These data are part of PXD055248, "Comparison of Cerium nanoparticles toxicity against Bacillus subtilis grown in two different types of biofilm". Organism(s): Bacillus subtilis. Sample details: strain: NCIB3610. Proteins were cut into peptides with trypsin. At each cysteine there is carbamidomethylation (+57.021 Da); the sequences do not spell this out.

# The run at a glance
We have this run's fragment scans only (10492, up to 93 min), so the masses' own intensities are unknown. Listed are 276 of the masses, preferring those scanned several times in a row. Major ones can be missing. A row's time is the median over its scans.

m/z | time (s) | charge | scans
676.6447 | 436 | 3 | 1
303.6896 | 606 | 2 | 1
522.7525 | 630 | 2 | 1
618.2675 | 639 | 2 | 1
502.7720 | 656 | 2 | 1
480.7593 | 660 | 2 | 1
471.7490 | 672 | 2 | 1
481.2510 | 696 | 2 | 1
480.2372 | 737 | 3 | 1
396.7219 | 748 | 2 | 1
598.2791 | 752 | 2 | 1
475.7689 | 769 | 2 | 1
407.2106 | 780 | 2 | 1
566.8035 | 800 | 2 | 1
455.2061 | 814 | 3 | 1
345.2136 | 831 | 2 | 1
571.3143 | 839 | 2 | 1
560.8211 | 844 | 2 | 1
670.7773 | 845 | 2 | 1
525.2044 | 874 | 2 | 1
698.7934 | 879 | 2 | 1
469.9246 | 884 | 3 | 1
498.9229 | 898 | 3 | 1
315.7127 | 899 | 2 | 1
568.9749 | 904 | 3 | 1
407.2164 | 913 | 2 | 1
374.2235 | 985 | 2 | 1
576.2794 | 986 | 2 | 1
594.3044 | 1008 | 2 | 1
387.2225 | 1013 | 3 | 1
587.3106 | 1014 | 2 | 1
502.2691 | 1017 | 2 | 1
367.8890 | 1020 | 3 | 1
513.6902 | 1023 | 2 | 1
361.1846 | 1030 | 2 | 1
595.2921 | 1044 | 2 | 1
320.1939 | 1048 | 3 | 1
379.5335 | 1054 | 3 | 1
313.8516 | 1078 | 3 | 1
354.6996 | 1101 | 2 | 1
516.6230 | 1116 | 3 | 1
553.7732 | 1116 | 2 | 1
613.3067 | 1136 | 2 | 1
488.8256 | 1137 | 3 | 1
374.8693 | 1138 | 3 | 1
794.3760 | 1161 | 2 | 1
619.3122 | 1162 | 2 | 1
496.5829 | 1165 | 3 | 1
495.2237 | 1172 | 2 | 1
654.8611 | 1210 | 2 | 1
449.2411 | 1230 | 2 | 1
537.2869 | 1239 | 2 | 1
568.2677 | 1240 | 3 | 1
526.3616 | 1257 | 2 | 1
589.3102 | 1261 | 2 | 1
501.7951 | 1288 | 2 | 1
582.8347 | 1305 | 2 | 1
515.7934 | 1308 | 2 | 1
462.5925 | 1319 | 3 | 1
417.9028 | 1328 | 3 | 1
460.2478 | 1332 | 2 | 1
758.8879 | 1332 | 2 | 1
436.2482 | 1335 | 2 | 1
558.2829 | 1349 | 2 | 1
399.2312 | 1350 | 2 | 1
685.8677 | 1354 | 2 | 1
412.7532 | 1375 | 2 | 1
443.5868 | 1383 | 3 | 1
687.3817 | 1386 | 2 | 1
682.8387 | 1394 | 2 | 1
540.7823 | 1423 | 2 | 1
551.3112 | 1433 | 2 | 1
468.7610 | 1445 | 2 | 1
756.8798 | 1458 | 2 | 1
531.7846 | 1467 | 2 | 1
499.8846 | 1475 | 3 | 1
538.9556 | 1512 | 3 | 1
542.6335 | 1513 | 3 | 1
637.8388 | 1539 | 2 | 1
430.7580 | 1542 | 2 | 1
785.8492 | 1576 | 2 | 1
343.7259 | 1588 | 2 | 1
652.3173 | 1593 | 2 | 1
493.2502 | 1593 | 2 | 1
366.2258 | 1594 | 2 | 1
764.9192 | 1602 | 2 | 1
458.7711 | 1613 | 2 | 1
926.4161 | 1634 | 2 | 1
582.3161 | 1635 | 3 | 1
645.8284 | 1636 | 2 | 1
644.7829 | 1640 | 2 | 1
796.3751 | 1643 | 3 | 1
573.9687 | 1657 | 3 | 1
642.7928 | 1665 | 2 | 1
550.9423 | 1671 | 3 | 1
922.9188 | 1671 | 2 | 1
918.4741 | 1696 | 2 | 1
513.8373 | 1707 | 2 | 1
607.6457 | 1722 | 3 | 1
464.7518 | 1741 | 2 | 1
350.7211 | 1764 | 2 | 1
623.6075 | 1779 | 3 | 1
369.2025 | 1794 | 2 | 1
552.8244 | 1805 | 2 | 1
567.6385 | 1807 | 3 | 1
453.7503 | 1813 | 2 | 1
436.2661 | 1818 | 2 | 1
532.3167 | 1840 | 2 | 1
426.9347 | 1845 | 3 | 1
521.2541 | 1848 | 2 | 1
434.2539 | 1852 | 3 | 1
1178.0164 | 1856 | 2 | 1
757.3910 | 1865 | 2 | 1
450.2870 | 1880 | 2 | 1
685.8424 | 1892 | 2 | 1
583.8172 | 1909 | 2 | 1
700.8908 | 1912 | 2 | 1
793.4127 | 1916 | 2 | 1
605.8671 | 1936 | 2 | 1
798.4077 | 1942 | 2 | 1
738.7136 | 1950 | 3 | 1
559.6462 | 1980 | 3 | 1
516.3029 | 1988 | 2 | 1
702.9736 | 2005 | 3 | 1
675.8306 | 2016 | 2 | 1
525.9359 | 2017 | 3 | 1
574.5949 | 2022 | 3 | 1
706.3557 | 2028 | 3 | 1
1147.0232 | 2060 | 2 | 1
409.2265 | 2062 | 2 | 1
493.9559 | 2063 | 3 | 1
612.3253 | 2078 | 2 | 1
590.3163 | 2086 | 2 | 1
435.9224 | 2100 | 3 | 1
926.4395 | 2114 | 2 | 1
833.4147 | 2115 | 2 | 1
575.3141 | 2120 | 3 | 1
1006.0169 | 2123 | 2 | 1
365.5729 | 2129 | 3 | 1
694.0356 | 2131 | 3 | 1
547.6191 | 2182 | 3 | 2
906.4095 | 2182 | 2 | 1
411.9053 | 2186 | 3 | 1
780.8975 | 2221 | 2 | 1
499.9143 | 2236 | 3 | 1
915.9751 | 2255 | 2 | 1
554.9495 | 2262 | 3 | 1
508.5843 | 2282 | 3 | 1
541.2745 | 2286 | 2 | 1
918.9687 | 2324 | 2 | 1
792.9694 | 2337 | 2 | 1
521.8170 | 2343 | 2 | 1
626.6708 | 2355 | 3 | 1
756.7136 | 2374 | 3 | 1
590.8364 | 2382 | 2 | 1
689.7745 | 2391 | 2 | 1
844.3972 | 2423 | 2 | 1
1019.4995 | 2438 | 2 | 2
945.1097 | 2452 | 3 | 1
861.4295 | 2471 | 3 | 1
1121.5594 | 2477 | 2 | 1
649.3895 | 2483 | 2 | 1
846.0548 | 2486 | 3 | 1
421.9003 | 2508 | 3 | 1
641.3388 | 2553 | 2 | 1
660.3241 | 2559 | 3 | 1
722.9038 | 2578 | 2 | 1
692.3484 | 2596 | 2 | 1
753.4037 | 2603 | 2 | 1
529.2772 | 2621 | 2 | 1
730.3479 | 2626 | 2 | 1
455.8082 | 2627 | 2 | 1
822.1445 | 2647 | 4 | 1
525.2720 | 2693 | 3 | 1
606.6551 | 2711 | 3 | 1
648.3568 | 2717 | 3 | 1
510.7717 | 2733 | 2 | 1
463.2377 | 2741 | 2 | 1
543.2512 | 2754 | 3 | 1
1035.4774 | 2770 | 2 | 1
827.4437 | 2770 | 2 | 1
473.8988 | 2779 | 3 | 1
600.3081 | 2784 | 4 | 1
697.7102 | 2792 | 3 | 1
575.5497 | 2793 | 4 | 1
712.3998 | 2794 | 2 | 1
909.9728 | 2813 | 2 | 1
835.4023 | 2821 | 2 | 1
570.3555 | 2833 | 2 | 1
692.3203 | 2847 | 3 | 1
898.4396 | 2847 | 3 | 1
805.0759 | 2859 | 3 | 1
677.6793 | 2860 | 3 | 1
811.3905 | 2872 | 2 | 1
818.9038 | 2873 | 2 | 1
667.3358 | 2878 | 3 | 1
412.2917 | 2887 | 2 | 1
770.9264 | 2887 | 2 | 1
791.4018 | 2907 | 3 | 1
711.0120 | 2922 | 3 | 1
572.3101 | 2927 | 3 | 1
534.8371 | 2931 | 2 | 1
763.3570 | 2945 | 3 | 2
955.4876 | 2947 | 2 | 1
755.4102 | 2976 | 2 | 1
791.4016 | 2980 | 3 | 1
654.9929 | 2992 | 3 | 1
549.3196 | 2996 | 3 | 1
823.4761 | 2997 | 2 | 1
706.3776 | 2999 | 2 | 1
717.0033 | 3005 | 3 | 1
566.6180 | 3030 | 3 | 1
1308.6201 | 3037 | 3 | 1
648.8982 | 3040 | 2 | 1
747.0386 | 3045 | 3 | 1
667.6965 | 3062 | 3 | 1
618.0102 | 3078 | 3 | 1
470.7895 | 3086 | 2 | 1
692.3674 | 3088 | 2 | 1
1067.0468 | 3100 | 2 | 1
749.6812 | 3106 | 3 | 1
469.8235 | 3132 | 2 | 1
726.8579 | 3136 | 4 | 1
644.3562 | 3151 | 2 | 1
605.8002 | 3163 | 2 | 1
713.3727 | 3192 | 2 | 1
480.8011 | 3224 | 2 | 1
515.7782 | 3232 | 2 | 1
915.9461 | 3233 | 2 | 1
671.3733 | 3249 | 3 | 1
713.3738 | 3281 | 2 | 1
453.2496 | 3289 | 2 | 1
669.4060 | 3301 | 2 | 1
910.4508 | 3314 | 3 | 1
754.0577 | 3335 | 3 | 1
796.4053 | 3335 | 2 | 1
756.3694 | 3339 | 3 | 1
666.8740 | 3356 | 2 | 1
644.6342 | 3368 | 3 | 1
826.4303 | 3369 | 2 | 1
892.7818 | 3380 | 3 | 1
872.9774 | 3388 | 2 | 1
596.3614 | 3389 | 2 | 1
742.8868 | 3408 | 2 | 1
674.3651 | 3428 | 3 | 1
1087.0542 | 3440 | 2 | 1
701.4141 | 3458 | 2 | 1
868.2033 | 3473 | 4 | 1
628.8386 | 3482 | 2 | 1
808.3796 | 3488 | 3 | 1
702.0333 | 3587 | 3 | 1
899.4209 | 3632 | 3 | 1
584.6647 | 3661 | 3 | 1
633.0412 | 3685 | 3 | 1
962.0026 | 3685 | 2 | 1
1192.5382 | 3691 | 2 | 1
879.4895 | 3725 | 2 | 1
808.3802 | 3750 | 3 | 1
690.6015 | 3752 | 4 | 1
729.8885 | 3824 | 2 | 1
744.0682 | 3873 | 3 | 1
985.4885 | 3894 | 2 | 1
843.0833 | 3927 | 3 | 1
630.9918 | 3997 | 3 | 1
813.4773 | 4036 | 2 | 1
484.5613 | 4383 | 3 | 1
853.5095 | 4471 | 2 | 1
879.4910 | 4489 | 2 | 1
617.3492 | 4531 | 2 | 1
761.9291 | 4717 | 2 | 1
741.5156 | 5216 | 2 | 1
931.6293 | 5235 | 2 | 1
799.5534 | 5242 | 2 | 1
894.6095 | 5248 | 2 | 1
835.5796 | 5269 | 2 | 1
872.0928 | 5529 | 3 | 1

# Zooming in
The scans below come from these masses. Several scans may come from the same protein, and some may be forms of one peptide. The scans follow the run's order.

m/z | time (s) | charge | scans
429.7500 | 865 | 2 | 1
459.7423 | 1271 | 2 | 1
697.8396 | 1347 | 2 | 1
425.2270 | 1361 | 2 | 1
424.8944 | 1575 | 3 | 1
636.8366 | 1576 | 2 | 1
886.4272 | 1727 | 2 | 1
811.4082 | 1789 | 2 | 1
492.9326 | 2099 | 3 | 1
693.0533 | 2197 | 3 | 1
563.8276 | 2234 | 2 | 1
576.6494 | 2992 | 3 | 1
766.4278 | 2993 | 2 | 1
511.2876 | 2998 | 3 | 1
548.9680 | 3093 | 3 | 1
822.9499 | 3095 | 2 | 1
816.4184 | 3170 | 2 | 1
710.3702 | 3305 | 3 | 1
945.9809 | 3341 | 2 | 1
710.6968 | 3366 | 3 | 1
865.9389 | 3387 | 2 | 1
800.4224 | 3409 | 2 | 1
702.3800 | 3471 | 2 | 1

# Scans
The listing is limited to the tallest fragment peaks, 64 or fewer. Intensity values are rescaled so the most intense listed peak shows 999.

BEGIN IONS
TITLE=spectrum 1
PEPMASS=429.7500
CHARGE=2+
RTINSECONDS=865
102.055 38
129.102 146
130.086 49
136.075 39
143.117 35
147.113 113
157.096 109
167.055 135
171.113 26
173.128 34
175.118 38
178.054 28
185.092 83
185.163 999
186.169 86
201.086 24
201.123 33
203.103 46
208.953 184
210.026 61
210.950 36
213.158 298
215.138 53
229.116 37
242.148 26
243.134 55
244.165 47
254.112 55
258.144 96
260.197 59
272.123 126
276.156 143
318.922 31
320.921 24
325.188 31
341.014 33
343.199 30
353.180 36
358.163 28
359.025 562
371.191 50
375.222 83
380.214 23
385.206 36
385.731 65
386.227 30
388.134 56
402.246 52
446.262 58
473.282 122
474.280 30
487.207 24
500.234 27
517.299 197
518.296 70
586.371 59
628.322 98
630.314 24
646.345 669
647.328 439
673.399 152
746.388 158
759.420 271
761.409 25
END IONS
Peptide: VLEAAVEK
Reliability: 0.99
Source protein: Isocitrate dehydrogenase [NADP] (icd, P39126)
Fragment matches: {"imm E": 102.055, "y1-18": 129.102, "y1-17": 130.086, "int AV-28": 143.117, "y1": 147.113, "int AV": 171.113, "a2": 185.163, "a2 isotope": 186.169, "int EA": 201.086, "int VE-28": 201.123, "b2": 213.158, "int LE-28": 215.138, "int VE": 229.116, "int AAV": 242.148, "int LE": 243.134, "int EAA-18": 254.112, "y2-18": 258.144, "int EAA": 272.123, "y2": 276.156, "int EAAV": 371.191, "y3": 375.222, "y7^2+": 380.214, "int LEAA": 385.206, "y4": 446.262, "y5": 517.299, "y6-18": 628.322, "y6": 646.345, "y7": 759.420}

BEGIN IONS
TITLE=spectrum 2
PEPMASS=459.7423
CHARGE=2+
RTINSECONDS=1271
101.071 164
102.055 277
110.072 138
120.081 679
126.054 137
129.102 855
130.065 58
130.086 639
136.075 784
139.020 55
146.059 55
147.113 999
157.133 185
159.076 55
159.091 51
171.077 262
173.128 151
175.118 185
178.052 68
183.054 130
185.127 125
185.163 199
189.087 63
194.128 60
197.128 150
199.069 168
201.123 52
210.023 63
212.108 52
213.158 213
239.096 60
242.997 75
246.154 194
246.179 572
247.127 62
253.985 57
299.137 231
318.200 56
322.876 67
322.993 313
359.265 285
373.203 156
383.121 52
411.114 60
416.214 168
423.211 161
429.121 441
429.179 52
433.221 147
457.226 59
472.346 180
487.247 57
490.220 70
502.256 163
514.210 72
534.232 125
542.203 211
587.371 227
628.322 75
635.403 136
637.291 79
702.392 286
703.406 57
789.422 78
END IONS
Peptide: ESDDLLVK
Reliability: 0.99
Source protein: Glucose-6-phosphate 1-dehydrogenase (zwf, P54547)
Fragment matches: {"a1": 102.055, "y1-18": 129.102, "y1-17": 130.086, "y1": 147.113, "a2": 189.087, "b2-18": 199.069, "y2": 246.179, "y3": 359.265, "b4-18": 429.121, "int DDLL": 457.226, "y4": 472.346, "b5-18": 542.203, "y5": 587.371, "y6": 702.392, "y7": 789.422}

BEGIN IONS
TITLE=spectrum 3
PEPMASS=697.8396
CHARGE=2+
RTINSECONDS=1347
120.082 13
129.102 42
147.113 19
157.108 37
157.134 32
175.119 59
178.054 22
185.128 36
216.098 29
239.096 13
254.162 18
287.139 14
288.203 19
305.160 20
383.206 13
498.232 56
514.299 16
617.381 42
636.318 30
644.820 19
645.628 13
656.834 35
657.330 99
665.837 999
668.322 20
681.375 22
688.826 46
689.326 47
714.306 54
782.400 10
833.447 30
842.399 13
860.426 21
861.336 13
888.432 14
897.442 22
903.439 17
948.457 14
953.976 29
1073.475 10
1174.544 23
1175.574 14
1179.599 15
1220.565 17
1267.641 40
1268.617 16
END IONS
Peptide: RPEDTDM(+15.99)VIFR
Reliability: 0.99
Source protein: Isocitrate dehydrogenase [NADP] (icd, P39126)
Fragment matches: {"imm F": 120.082, "y1-18": 157.108, "y1": 175.119, "b2": 254.162, "y2-17": 305.160, "b3": 383.206, "b4": 498.232, "y5-64": 617.381, "prec-64^2+": 665.837, "y5": 681.375, "prec-17^2+": 689.326, "b6": 714.306, "y7-64": 833.447, "b7": 861.336, "y7": 897.442, "b10": 1220.565}

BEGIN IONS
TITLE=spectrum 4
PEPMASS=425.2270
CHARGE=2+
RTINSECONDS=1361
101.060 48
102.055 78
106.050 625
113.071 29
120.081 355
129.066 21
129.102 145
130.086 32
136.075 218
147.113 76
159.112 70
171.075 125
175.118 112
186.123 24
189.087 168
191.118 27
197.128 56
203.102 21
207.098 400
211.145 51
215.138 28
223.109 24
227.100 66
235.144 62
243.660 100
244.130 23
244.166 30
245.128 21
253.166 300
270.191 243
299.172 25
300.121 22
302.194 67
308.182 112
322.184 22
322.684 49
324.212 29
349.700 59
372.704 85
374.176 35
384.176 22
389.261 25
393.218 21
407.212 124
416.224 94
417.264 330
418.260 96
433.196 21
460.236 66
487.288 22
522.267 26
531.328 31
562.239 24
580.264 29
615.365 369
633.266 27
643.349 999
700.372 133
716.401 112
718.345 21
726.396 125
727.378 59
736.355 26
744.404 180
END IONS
Peptide: IRFPETS
Reliability: 0.90
Source protein: Isocitrate dehydrogenase [NADP] (icd, P39126)
Fragment matches: {"imm E": 102.055, "y1": 106.050, "imm F": 120.081, "y2-18": 189.087, "y2": 207.098, "int FP": 245.128, "b2-17": 253.166, "b2": 270.191, "b5^2+": 322.184, "b6^2+": 372.704, "a3": 389.261, "prec-18^2+": 416.224, "b3": 417.264, "y4": 433.196, "y5": 580.264, "a5": 615.365, "b5": 643.349, "y6-18": 718.345, "b6-18": 726.396, "b6-17": 727.378, "y6": 736.355, "b6": 744.404}

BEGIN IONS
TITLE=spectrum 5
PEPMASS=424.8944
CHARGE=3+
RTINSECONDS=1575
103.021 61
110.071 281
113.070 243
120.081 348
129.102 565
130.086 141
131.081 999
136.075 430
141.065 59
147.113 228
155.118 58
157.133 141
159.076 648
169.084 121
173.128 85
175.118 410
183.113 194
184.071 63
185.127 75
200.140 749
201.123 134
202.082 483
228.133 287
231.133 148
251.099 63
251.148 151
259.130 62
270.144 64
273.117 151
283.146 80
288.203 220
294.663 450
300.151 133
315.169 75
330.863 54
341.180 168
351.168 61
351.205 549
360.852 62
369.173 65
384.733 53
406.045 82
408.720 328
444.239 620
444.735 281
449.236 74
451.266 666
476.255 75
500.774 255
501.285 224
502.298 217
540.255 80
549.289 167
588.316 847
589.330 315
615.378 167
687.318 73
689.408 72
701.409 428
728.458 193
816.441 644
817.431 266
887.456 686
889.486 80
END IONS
Peptide: ASNLADIHYIR
Reliability: 0.99
Source protein: UTP--glucose-1-phosphate uridylyltransferase (gtaB, Q05852)
Fragment matches: {"imm H": 110.071, "a2": 131.081, "imm Y": 136.075, "b2-18": 141.065, "int LA-28": 157.133, "b2": 159.076, "y1": 175.118, "int SN-18": 184.071, "int LA": 185.127, "int NL-28": 200.140, "int SN": 202.082, "int NL": 228.133, "int IH": 251.148, "b3": 273.117, "y2": 288.203, "y4^2+": 294.663, "y5^2+": 351.205, "b4-17": 369.173, "y6^2+": 408.720, "y7^2+": 444.239, "y3": 451.266, "y8^2+": 500.774, "y9-17^2+": 549.289, "y4": 588.316, "y5": 701.409, "y6": 816.441}

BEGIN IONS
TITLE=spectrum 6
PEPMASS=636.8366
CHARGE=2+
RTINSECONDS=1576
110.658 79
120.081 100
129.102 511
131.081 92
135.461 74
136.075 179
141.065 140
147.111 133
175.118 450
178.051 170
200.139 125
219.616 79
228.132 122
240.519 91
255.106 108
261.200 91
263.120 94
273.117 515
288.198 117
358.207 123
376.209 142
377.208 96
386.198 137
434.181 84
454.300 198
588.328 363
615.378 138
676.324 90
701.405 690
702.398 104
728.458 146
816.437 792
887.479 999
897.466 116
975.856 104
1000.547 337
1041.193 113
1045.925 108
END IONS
The same neutral mass as scan 5, in a different charge state and at about the same time. The peaks in common include scan 5's b3, y1, y2, y4, y5 and y6.
Peptide: ASNLADIHYIR
Reliability: 0.99
Source protein: UTP--glucose-1-phosphate uridylyltransferase (gtaB, Q05852)
Fragment matches: {"a2": 131.081, "imm Y": 136.075, "b2-18": 141.065, "y1": 175.118, "int NL-28": 200.139, "int NL": 228.132, "b3-18": 255.106, "b3": 273.117, "y2": 288.198, "a4": 358.207, "b4": 386.198, "y4": 588.328, "y5": 701.405, "y6": 816.437, "y7": 887.479, "y8": 1000.547}

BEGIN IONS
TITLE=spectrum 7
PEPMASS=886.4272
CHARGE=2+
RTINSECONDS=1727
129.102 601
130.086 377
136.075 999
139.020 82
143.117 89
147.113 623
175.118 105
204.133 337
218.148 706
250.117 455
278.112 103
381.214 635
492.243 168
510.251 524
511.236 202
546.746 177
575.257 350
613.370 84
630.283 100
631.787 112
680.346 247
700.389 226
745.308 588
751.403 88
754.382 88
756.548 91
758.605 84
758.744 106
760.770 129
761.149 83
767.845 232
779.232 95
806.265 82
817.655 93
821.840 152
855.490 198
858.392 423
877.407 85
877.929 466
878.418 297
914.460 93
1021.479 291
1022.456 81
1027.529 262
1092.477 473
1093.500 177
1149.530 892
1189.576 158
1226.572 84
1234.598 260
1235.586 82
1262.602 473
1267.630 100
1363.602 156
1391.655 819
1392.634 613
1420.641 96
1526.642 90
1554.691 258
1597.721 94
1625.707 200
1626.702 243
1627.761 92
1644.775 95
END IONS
Peptide: RENTEDIYAGIEYAK
Reliability: 0.99
Source protein: Isocitrate dehydrogenase [NADP] (icd, P39126)
Fragment matches: {"y1-18": 129.102, "y1-17": 130.086, "imm Y": 136.075, "y1": 147.113, "y2": 218.148, "y3": 381.214, "y4-18": 492.243, "y4": 510.251, "b8^2+": 511.236, "b9^2+": 546.746, "b10^2+": 575.257, "b5": 630.283, "b6": 745.308, "y7": 751.403, "b7": 858.392, "prec-18^2+": 877.407, "prec-17^2+": 877.929, "y8": 914.460, "b8": 1021.479, "y9": 1027.529, "b9": 1092.477, "b10": 1149.530, "a11": 1234.598, "b11": 1262.602, "b12": 1391.655, "b13": 1554.691, "y14-18": 1597.721}

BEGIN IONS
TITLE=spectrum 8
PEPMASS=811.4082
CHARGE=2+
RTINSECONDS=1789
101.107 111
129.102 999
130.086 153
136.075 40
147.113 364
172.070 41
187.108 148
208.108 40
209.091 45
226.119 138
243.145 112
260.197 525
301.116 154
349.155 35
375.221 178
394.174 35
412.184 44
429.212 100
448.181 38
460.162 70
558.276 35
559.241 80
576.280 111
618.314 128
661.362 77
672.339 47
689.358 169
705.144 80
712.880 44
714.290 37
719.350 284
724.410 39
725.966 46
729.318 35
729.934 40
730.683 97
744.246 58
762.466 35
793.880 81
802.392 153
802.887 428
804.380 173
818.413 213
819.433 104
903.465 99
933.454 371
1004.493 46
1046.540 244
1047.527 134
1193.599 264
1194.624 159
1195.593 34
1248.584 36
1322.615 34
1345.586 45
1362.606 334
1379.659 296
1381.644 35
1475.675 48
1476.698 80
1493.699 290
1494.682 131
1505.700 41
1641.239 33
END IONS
Peptide: unassigned

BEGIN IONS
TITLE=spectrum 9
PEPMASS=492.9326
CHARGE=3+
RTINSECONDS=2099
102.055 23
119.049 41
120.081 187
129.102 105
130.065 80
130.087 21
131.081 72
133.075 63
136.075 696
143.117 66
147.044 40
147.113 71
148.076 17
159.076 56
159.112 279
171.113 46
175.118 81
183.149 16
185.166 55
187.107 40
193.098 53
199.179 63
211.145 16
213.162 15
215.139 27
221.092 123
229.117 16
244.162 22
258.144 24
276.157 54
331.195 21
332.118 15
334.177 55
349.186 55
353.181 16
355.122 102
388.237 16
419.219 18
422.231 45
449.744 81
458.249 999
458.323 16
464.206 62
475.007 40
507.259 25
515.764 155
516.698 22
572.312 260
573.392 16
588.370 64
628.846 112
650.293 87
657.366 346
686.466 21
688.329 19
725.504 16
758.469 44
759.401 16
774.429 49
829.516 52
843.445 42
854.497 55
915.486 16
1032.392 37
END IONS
Peptide: YGIIDPLTSEGRR
Reliability: 0.99
Source protein: UTP--glucose-1-phosphate uridylyltransferase (gtaB, Q05852)
Fragment matches: {"imm E": 102.055, "imm Y": 136.075, "int GI-28": 143.117, "int GI": 171.113, "y1": 175.118, "a2": 193.098, "int LT": 215.139, "b2": 221.092, "int ID": 229.117, "b3": 334.177, "y6^2+": 353.181, "y3": 388.237, "y8-17^2+": 449.744, "y8^2+": 458.249, "y9-17^2+": 507.259, "y9^2+": 515.764, "y10^2+": 572.312, "y11^2+": 628.846, "y12^2+": 657.366, "y6-17": 688.329, "y8": 915.486}

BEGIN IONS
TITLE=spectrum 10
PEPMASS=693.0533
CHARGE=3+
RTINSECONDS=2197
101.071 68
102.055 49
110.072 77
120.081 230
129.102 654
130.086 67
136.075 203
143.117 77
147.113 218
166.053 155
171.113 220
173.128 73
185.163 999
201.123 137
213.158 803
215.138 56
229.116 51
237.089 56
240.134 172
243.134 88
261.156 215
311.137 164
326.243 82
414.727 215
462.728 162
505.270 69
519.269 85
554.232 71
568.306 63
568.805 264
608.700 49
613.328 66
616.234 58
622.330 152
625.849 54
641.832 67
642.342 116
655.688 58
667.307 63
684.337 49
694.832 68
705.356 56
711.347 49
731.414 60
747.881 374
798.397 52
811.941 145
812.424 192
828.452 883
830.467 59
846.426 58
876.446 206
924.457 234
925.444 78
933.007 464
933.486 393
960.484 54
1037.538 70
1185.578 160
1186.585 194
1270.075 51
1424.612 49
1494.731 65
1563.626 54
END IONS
Peptide: LVIEKPFGHDLPSAQALNK
Reliability: 0.99
Source protein: Glucose-6-phosphate 1-dehydrogenase (zwf, P54547)
Fragment matches: {"imm Q": 101.071, "imm E": 102.055, "imm H": 110.072, "imm F": 120.081, "y1-18": 129.102, "y1-17": 130.086, "y1": 147.113, "a2": 185.163, "int DL-28": 201.123, "b2": 213.158, "int IE-28": 215.138, "int DL": 229.116, "int IE": 243.134, "y2": 261.156, "b3": 326.243, "y8^2+": 414.727, "int PFGHD": 554.232, "int PSAQAL": 568.306, "b10^2+": 568.805, "y17^3+": 622.330, "y7": 731.414, "y14^2+": 747.881, "y15^2+": 811.941, "y8": 828.452, "y16^2+": 876.446, "y17^2+": 933.007}

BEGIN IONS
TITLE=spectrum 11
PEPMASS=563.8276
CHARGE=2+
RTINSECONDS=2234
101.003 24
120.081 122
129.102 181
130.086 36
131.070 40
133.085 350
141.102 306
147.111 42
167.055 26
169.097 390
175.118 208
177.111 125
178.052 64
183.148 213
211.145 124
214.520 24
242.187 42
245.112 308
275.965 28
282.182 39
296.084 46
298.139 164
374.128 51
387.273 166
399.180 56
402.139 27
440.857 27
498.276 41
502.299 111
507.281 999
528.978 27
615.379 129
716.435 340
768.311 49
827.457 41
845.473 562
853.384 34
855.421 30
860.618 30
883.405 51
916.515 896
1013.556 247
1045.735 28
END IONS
Peptide: LPAETLDVIR
Reliability: 0.99
Source protein: Isocitrate dehydrogenase [NADP] (icd, P39126)
Fragment matches: {"int PA-28": 141.102, "int PA": 169.097, "y1": 175.118, "a2": 183.148, "b2": 211.145, "b3": 282.182, "int PAE": 298.139, "y3": 387.273, "y9-18^2+": 498.276, "y4": 502.299, "y9^2+": 507.281, "y5": 615.379, "y6": 716.435, "y7-18": 827.457, "y7": 845.473, "y8": 916.515, "y9": 1013.556}

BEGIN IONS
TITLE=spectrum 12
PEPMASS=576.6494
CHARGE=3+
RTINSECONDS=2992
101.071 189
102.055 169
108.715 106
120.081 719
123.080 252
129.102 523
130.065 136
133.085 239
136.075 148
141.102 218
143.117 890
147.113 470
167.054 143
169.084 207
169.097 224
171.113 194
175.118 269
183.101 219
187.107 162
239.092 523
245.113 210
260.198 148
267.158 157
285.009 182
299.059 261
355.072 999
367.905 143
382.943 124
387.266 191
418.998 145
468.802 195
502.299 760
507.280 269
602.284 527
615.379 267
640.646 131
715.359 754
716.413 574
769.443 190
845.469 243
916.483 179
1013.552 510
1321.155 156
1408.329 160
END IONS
Against scan 11, this peptide measures about 601.29 Da heavier. The peaks in common include scan 11's y1, y3, y4, y5, y7, y9 and y9^2+.
Peptide: KTGEWLPAETLDVIR
Reliability: 0.99
Source protein: Isocitrate dehydrogenase [NADP] (icd, P39126)
Fragment matches: {"imm E": 102.055, "y1": 175.118, "y3": 387.266, "y4": 502.299, "y9^2+": 507.280, "b5": 602.284, "y5": 615.379, "b6": 715.359, "y6": 716.413, "y7": 845.469, "y9": 1013.552}

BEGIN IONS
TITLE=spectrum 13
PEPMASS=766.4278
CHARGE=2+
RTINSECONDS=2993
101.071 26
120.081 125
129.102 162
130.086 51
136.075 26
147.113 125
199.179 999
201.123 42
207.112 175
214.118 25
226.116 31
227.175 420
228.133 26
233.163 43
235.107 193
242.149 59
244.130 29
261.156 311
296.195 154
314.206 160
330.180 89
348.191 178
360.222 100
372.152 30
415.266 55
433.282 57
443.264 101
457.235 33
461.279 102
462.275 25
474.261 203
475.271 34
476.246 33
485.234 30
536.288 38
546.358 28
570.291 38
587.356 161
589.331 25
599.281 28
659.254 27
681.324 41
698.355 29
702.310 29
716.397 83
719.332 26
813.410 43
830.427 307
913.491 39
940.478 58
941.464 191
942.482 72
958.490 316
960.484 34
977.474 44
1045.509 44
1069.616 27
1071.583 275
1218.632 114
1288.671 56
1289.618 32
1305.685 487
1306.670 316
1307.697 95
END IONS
Peptide: LISFLQNELNVNK
Reliability: 0.99
Source protein: Isocitrate dehydrogenase [NADP] (icd, P39126)
Fragment matches: {"imm Q": 101.071, "imm F": 120.081, "y1-18": 129.102, "y1-17": 130.086, "y1": 147.113, "a2": 199.179, "int IS": 201.123, "int SF-28": 207.112, "int NV": 214.118, "b2": 227.175, "int LN": 228.133, "int SF": 235.107, "int LQ": 242.149, "y2-17": 244.130, "y2": 261.156, "b3-18": 296.195, "b3": 314.206, "int ISF-18": 330.180, "int ISF": 348.191, "y3": 360.222, "int QNE": 372.152, "a4": 433.282, "b4-18": 443.264, "y4-17": 457.235, "b4": 461.279, "y4": 474.261, "int SFLQ": 476.246, "int LQNE": 485.234, "y9^2+": 536.288, "y5": 587.356, "y6": 716.397, "y7-17": 813.410, "y7": 830.427, "y8-18": 940.478, "y8-17": 941.464, "y8": 958.490, "y9": 1071.583, "y10": 1218.632, "y11-17": 1288.671, "y11": 1305.685}

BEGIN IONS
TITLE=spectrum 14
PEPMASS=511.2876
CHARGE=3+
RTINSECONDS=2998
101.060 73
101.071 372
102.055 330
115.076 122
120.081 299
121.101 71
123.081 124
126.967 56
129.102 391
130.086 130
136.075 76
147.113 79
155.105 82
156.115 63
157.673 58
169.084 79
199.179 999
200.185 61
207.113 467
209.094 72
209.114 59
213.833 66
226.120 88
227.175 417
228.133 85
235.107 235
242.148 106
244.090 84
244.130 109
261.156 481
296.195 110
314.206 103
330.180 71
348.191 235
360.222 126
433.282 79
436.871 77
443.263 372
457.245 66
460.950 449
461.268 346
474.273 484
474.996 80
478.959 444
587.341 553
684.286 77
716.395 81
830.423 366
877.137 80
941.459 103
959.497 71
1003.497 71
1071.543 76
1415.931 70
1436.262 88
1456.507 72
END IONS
Same neutral mass as scan 13, in a different charge state and at about the same time. The peaks in common include that scan's b3, b4, y1, y2, y3, y4, y6 and y7.
Peptide: LISFLQNELNVNK
Reliability: 0.99
Source protein: Isocitrate dehydrogenase [NADP] (icd, P39126)
Fragment matches: {"imm Q": 101.071, "imm E": 102.055, "imm F": 120.081, "y1-18": 129.102, "y1-17": 130.086, "y1": 147.113, "a2": 199.179, "int SF-28": 207.113, "b2": 227.175, "int LN": 228.133, "int SF": 235.107, "int LQ": 242.148, "int NE": 244.090, "y2-17": 244.130, "y2": 261.156, "b3-18": 296.195, "b3": 314.206, "int ISF-18": 330.180, "int ISF": 348.191, "y3": 360.222, "a4": 433.282, "b4-18": 443.263, "y4-17": 457.245, "b4": 461.268, "y4": 474.273, "y5": 587.341, "y6": 716.395, "y7": 830.423, "y8-17": 941.459}

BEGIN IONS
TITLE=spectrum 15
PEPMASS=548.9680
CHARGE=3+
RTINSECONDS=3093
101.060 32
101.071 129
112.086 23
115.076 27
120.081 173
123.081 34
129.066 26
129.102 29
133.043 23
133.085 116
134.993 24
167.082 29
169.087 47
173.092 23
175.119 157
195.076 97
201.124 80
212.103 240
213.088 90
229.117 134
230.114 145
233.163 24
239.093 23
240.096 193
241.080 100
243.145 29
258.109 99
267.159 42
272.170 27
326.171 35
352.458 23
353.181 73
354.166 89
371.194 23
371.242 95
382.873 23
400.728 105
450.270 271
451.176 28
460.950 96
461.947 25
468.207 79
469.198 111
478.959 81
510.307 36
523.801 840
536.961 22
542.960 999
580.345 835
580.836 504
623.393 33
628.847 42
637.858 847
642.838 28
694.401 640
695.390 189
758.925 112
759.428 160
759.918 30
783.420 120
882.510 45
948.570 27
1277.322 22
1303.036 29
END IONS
Peptide: QELDLFVCLRPVR
Reliability: 0.99
Source protein: Isocitrate dehydrogenase [NADP] (icd, P39126)
Fragment matches: {"a1": 101.071, "imm R-17": 112.086, "imm F": 120.081, "imm C(cam)": 133.043, "y1": 175.119, "int LD-28": 201.124, "int LD": 229.117, "a2": 230.114, "b2-18": 240.096, "b2-17": 241.080, "b2": 258.109, "b3-18": 353.181, "b3-17": 354.166, "b3": 371.194, "y3": 371.242, "y6^2+": 400.728, "y7^2+": 450.270, "b4-18": 468.207, "b4-17": 469.198, "y4-17": 510.307, "y8^2+": 523.801, "prec-18^3+": 542.960, "y9^2+": 580.345, "y5-17": 623.393, "y10-18^2+": 628.847, "y10^2+": 637.858, "y11^2+": 694.401, "y12^2+": 758.925, "y12^2+ isotope": 759.428, "y6-17": 783.420, "y7-17": 882.510}

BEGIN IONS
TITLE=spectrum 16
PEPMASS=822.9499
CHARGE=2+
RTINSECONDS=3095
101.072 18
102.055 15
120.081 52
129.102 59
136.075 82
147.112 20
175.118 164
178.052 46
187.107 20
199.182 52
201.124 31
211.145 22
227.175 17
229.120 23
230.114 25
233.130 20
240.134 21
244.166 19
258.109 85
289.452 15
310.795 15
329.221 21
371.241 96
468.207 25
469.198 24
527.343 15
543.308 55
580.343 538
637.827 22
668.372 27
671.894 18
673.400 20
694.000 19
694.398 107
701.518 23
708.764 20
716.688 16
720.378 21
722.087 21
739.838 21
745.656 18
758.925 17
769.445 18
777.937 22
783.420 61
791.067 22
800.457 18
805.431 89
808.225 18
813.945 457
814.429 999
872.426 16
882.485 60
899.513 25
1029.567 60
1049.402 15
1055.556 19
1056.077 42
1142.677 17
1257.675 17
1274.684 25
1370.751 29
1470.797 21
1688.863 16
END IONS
Same neutral mass as scan 15, at another charge and at about the same time. Recurring here: that scan's b2, y1, y3, y9^2+, y11^2+ and y12^2+.
Peptide: QELDLFVCLRPVR
Reliability: 0.99
Source protein: Isocitrate dehydrogenase [NADP] (icd, P39126)
Fragment matches: {"a1": 101.072, "imm E": 102.055, "imm F": 120.081, "y1": 175.118, "int LD-28": 201.124, "int LD": 229.120, "a2": 230.114, "b2": 258.109, "y3": 371.241, "b4-18": 468.207, "b4-17": 469.198, "y4": 527.343, "y9^2+": 580.343, "b10^2+": 637.827, "y11^2+": 694.398, "y12^2+": 758.925, "y6-17": 783.420, "y6": 800.457, "prec-18^2+": 813.945, "prec-17^2+": 814.429, "y7-17": 882.485, "y7": 899.513, "y8-17": 1029.567, "y10-17": 1257.675, "y10": 1274.684, "y11-17": 1370.751, "b12": 1470.797}

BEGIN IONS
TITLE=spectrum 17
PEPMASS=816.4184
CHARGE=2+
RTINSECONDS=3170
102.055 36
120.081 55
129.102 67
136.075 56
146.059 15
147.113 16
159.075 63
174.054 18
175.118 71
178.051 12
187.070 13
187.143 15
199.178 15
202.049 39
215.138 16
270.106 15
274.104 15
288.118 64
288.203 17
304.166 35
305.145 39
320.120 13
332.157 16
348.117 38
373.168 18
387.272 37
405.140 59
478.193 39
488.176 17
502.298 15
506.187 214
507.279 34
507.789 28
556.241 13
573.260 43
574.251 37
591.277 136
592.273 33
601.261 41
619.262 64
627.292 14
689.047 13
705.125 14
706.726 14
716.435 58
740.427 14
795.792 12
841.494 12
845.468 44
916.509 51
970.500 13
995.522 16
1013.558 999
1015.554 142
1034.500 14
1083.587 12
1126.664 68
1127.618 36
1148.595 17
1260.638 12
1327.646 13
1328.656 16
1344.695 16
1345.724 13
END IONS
Relative to scan 12, this peptide measures about 96.10 Da lighter. Recurring here: that scan's y1, y3, y4, y7, y9 and y9^2+. Shifted by that mass: that scan's b5 to 506.187 (b4 here), b6 to 619.262 (b5 here).
Peptide: TGEW(+31.99)LPAETLDVIR
Reliability: 0.90
Source protein: Isocitrate dehydrogenase [NADP] (icd, P39126)
Fragment matches: {"imm E": 102.055, "b2": 159.075, "y1": 175.118, "int GE": 187.070, "int TL-28": 187.143, "int TL": 215.138, "b3-18": 270.106, "b3": 288.118, "y2": 288.203, "int W(+31.99)L-28": 304.166, "int EW(+31.99)-28": 320.120, "int W(+31.99)L": 332.157, "int EW(+31.99)": 348.117, "y3": 387.272, "int GEW(+31.99)": 405.140, "a4": 478.193, "b4-18": 488.176, "y4": 502.298, "b4": 506.187, "y9^2+": 507.279, "a5": 591.277, "b5-18": 601.261, "b5": 619.262, "int PAETLD": 627.292, "y6": 716.435, "y7": 845.468, "y8": 916.509, "y9": 1013.558, "y10": 1126.664, "y11": 1344.695}

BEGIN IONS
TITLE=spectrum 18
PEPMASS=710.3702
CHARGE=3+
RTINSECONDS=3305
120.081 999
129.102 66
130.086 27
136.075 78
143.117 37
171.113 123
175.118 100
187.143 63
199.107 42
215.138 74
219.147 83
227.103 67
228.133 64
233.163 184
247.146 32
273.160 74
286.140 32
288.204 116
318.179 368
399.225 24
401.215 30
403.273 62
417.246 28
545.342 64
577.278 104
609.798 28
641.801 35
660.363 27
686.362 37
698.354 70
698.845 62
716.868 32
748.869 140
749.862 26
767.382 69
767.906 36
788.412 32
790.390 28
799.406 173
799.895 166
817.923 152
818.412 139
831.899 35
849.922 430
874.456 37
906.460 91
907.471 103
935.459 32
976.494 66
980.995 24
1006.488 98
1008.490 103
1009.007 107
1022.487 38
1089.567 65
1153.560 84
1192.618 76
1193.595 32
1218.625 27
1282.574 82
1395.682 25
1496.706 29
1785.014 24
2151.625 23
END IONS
Peptide: LGFITTTLEFAM(+15.99)QDKELR
Reliability: 0.99
Source protein: UTP--glucose-1-phosphate uridylyltransferase (gtaB, Q05852)
Fragment matches: {"imm F": 120.081, "a2": 143.117, "b2": 171.113, "y1": 175.118, "int IT-28": 187.143, "int IT": 215.138, "y2": 288.204, "b3": 318.179, "y3-18": 399.225, "y3": 417.246, "y4": 545.342, "y9^2+": 577.278, "y10^2+": 641.801, "y5": 660.363, "y11^2+": 698.354, "y12-64^2+": 716.868, "y12^2+": 748.869, "y6": 788.412, "y13-18^2+": 790.390, "y13^2+": 799.406, "y14-64^2+": 817.923, "y14^2+": 849.922, "y15-64^2+": 874.456, "y15^2+": 906.460, "y7": 935.459, "y8": 1006.488, "y17^2+": 1008.490, "y9-64": 1089.567, "y9": 1153.560, "y11": 1395.682, "y12": 1496.706}

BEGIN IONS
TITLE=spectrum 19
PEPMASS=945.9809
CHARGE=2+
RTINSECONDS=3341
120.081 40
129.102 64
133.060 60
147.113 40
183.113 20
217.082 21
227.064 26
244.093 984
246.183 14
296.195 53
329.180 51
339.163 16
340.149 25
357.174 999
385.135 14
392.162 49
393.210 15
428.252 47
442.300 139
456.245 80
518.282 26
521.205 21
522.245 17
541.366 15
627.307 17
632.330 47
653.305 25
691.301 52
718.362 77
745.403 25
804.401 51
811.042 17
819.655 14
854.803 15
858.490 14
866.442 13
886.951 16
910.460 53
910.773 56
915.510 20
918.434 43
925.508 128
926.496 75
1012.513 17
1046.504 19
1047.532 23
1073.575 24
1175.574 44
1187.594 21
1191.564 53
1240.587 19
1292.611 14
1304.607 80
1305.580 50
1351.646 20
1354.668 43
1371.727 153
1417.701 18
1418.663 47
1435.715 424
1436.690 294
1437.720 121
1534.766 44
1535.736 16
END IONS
Peptide: DQLVPFM(+15.99)EGLLNKEEI
Reliability: 0.99
Source protein: UTP--glucose-1-phosphate uridylyltransferase (gtaB, Q05852)
Fragment matches: {"imm F": 120.081, "b2-17": 227.064, "b2": 244.093, "a3": 329.180, "b3-18": 339.163, "b3-17": 340.149, "b3": 357.174, "int PFM(+15.99)": 392.162, "a4": 428.252, "b4": 456.245, "y4": 518.282, "int PFM(+15.99)E": 521.205, "y5": 632.330, "y12^2+": 718.362, "y6": 745.403, "y7": 858.490, "y8": 915.510, "y12-18": 1417.701, "y12-17": 1418.663, "y12": 1435.715, "y13": 1534.766}

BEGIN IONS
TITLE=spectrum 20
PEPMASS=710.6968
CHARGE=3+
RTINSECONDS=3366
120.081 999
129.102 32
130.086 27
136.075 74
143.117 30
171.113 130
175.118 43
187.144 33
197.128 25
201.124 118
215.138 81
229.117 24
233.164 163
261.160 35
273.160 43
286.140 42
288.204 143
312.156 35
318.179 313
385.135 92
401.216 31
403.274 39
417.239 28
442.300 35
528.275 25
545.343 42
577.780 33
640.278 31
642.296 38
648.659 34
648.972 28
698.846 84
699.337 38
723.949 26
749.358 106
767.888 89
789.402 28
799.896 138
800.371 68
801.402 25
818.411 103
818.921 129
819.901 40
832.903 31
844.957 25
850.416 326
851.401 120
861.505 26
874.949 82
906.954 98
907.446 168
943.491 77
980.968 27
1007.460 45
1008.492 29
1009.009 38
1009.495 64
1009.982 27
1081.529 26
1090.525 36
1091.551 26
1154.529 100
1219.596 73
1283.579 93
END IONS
Compared with scan 18, the neutral mass is about 0.98 Da heavier. Recurring here: that scan's b2, b3, y1, y2, y3 and y4. Shifted by that mass, divided by the ion's charge: scan 18's y6 to 789.402, y9 to 1154.529, y9^2+ to 577.780, y10^2+ to 642.296, y11^2+ to 698.846.
Peptide: LGFITTTLEFAM(+15.99)Q(+0.98)DKELR
Reliability: 0.95
Source protein: UTP--glucose-1-phosphate uridylyltransferase (gtaB, Q05852)
Fragment matches: {"imm F": 120.081, "a2": 143.117, "b2": 171.113, "y1": 175.118, "int IT-28": 187.144, "int IT-18": 197.128, "int IT": 215.138, "int FI-28": 233.164, "int FI": 261.160, "y2": 288.204, "b3": 318.179, "y3": 417.239, "y4": 545.343, "y9^2+": 577.780, "y10^2+": 642.296, "y11^2+": 698.846, "y12^2+": 749.358, "y13-64^2+": 767.888, "y6": 789.402, "y13^2+": 799.896, "y14-64^2+": 818.411, "y14^2+": 850.416, "y15-64^2+": 874.949, "y15^2+": 906.954, "y17^2+": 1009.009, "y9": 1154.529, "y10-64": 1219.596, "y10": 1283.579}

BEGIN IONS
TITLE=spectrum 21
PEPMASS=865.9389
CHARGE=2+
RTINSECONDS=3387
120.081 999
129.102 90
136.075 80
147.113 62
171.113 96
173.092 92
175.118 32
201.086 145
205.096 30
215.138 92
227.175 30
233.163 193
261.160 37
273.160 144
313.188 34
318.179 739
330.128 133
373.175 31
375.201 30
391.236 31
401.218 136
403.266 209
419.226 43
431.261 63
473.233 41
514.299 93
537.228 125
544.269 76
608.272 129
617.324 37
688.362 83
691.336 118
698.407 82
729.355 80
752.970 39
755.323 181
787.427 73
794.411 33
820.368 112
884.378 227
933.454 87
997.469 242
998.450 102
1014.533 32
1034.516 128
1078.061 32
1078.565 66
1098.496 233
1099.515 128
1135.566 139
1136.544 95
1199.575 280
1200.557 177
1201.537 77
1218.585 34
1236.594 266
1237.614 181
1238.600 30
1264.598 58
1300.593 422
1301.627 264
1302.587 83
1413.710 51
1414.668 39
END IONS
Compared with scan 18, the neutral mass is about 398.23 Da lighter. Shared peaks include that scan's b2 and b3. Moved by the same mass: scan 18's y4 to 147.113 (y1 here), y7 to 537.228 (y4 here), y8 to 608.272 (y5 here), y11 to 997.469 (y8 here), y12 to 1098.496 (y9 here).
Peptide: LGFITTTLEFAM(+15.99)QDK
Reliability: 0.99
Source protein: UTP--glucose-1-phosphate uridylyltransferase (gtaB, Q05852)
Fragment matches: {"imm F": 120.081, "y1-18": 129.102, "y1": 147.113, "b2": 171.113, "int GF": 205.096, "int IT": 215.138, "int FI-28": 233.163, "int FI": 261.160, "b3": 318.179, "y3-17": 373.175, "a4": 403.266, "int GFIT": 419.226, "b4": 431.261, "y4-64": 473.233, "b5-18": 514.299, "y4": 537.228, "y5-64": 544.269, "y5": 608.272, "y6-64": 691.336, "y7": 884.378, "y8": 997.469, "y9-64": 1034.516, "y9": 1098.496, "y10-64": 1135.566, "y10": 1199.575, "y11": 1300.593, "y12": 1413.710}

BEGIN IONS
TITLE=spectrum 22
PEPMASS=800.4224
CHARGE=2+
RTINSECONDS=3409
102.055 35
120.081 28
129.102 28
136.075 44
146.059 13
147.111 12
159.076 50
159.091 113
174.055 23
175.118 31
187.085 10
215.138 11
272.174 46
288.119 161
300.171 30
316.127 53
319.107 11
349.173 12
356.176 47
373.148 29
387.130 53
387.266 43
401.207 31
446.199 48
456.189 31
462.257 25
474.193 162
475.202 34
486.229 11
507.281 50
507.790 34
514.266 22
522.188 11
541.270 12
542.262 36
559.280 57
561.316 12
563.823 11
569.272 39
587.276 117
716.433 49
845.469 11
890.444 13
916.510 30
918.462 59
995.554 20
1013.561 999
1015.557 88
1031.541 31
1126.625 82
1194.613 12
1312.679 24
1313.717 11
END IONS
Compared with scan 17, this peptide measures about 31.99 Da lighter. Recurring here: that scan's b3, y1, y3, y6, y7, y8, y9 and y9^2+. Shifted by that mass: scan 17's b4 to 474.193, b5 to 587.276.
Peptide: TGEWLPAETLDVIR
Reliability: 0.99
Source protein: Isocitrate dehydrogenase [NADP] (icd, P39126)
Fragment matches: {"imm E": 102.055, "b2": 159.076, "imm W": 159.091, "y1": 175.118, "int TL": 215.138, "int WL-28": 272.174, "b3": 288.119, "int WL": 300.171, "int EW": 316.127, "int GEW": 373.148, "y3": 387.266, "a4": 446.199, "b4-18": 456.189, "b4": 474.193, "int GEWL": 486.229, "y9^2+": 507.281, "y10^2+": 563.823, "b5-18": 569.272, "b5": 587.276, "y6": 716.433, "y7": 845.469, "y8": 916.510, "y9-18": 995.554, "y9": 1013.561, "y10": 1126.625}

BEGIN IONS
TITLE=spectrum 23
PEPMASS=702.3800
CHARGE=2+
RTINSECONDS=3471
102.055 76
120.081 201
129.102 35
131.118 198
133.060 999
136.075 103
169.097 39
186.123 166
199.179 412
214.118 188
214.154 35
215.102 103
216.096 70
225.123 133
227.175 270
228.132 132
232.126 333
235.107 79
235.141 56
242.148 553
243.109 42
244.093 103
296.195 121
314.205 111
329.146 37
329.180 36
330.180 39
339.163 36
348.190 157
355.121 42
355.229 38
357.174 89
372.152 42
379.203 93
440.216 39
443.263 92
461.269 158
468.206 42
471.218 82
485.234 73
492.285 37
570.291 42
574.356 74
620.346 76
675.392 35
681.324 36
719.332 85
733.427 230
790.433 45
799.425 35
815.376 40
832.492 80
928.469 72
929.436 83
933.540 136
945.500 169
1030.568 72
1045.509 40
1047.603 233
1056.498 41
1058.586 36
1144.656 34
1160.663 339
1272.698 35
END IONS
Compared with scan 14, this peptide measures about 128.10 Da lighter. Shared peaks include that scan's b2, b3 and b4. Moved by the same mass: scan 14's y2 to 133.060 (y1 here), y3 to 232.126 (y2 here).
Peptide: LISFLQNELNVN
Reliability: 0.99
Source protein: Isocitrate dehydrogenase [NADP] (icd, P39126)
Fragment matches: {"imm E": 102.055, "imm F": 120.081, "y1": 133.060, "a2": 199.179, "y2-18": 214.118, "int LQ-28": 214.154, "y2-17": 215.102, "int NE-28": 216.096, "b2": 227.175, "int LN": 228.132, "y2": 232.126, "int SF": 235.107, "int LQ": 242.148, "int QN": 243.109, "int NE": 244.093, "b3-18": 296.195, "b3": 314.205, "y3-17": 329.146, "int ISF-18": 330.180, "int NEL-18": 339.163, "int ISF": 348.190, "int NEL": 357.174, "int QNE": 372.152, "b4-18": 443.263, "b4": 461.269, "int NELN": 471.218, "int LQNE": 485.234, "y5-18": 570.291, "b5": 574.356, "b7-17": 799.425, "b8-17": 928.469, "b8": 945.500, "b9": 1058.586}

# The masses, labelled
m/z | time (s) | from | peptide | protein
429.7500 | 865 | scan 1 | VLEAAVEK | icd
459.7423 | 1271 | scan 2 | ESDDLLVK | zwf
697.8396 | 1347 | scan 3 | RPEDTDM(+15.99)VIFR | icd
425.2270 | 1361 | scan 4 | IRFPETS | icd
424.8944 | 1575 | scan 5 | ASNLADIHYIR | gtaB
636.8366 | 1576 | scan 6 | ASNLADIHYIR | gtaB
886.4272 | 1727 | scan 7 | RENTEDIYAGIEYAK | icd
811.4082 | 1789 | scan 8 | unlabelled | -
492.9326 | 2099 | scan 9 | YGIIDPLTSEGRR | gtaB
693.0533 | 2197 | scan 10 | LVIEKPFGHDLPSAQALNK | zwf
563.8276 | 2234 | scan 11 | LPAETLDVIR | icd
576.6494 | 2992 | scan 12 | KTGEWLPAETLDVIR | icd
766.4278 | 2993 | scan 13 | LISFLQNELNVNK | icd
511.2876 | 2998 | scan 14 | LISFLQNELNVNK | icd
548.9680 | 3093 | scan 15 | QELDLFVCLRPVR | icd
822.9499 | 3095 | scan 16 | QELDLFVCLRPVR | icd
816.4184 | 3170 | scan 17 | TGEW(+31.99)LPAETLDVIR | icd
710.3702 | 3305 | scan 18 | LGFITTTLEFAM(+15.99)QDKELR | gtaB
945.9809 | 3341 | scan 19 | DQLVPFM(+15.99)EGLLNKEEI | gtaB
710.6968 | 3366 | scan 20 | LGFITTTLEFAM(+15.99)Q(+0.98)DKELR | gtaB
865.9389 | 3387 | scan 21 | LGFITTTLEFAM(+15.99)QDK | gtaB
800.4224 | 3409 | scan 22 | TGEWLPAETLDVIR | icd
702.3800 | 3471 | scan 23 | LISFLQNELNVN | icd

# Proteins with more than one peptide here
- Scans 1, 3, 4, 7, 11, 12, 13, 14, 15, 16, 17, 22 and 23: 10 peptides of Isocitrate dehydrogenase [NADP] (icd, P39126). These scans cover residues 41-48, 70-84, 111-123, 134-158 and 166-185 of its 423 residues.
- Scans 2 and 10: 2 peptides of Glucose-6-phosphate 1-dehydrogenase (zwf, P54547). These scans cover residues 145-163 and 474-481 of its 489 residues.
- Scans 5, 6, 9, 18, 19, 20 and 21: 5 peptides of UTP--glucose-1-phosphate uridylyltransferase (gtaB, Q05852). These scans cover residues 93-103, 170-182 and 259-292 of its 292 residues.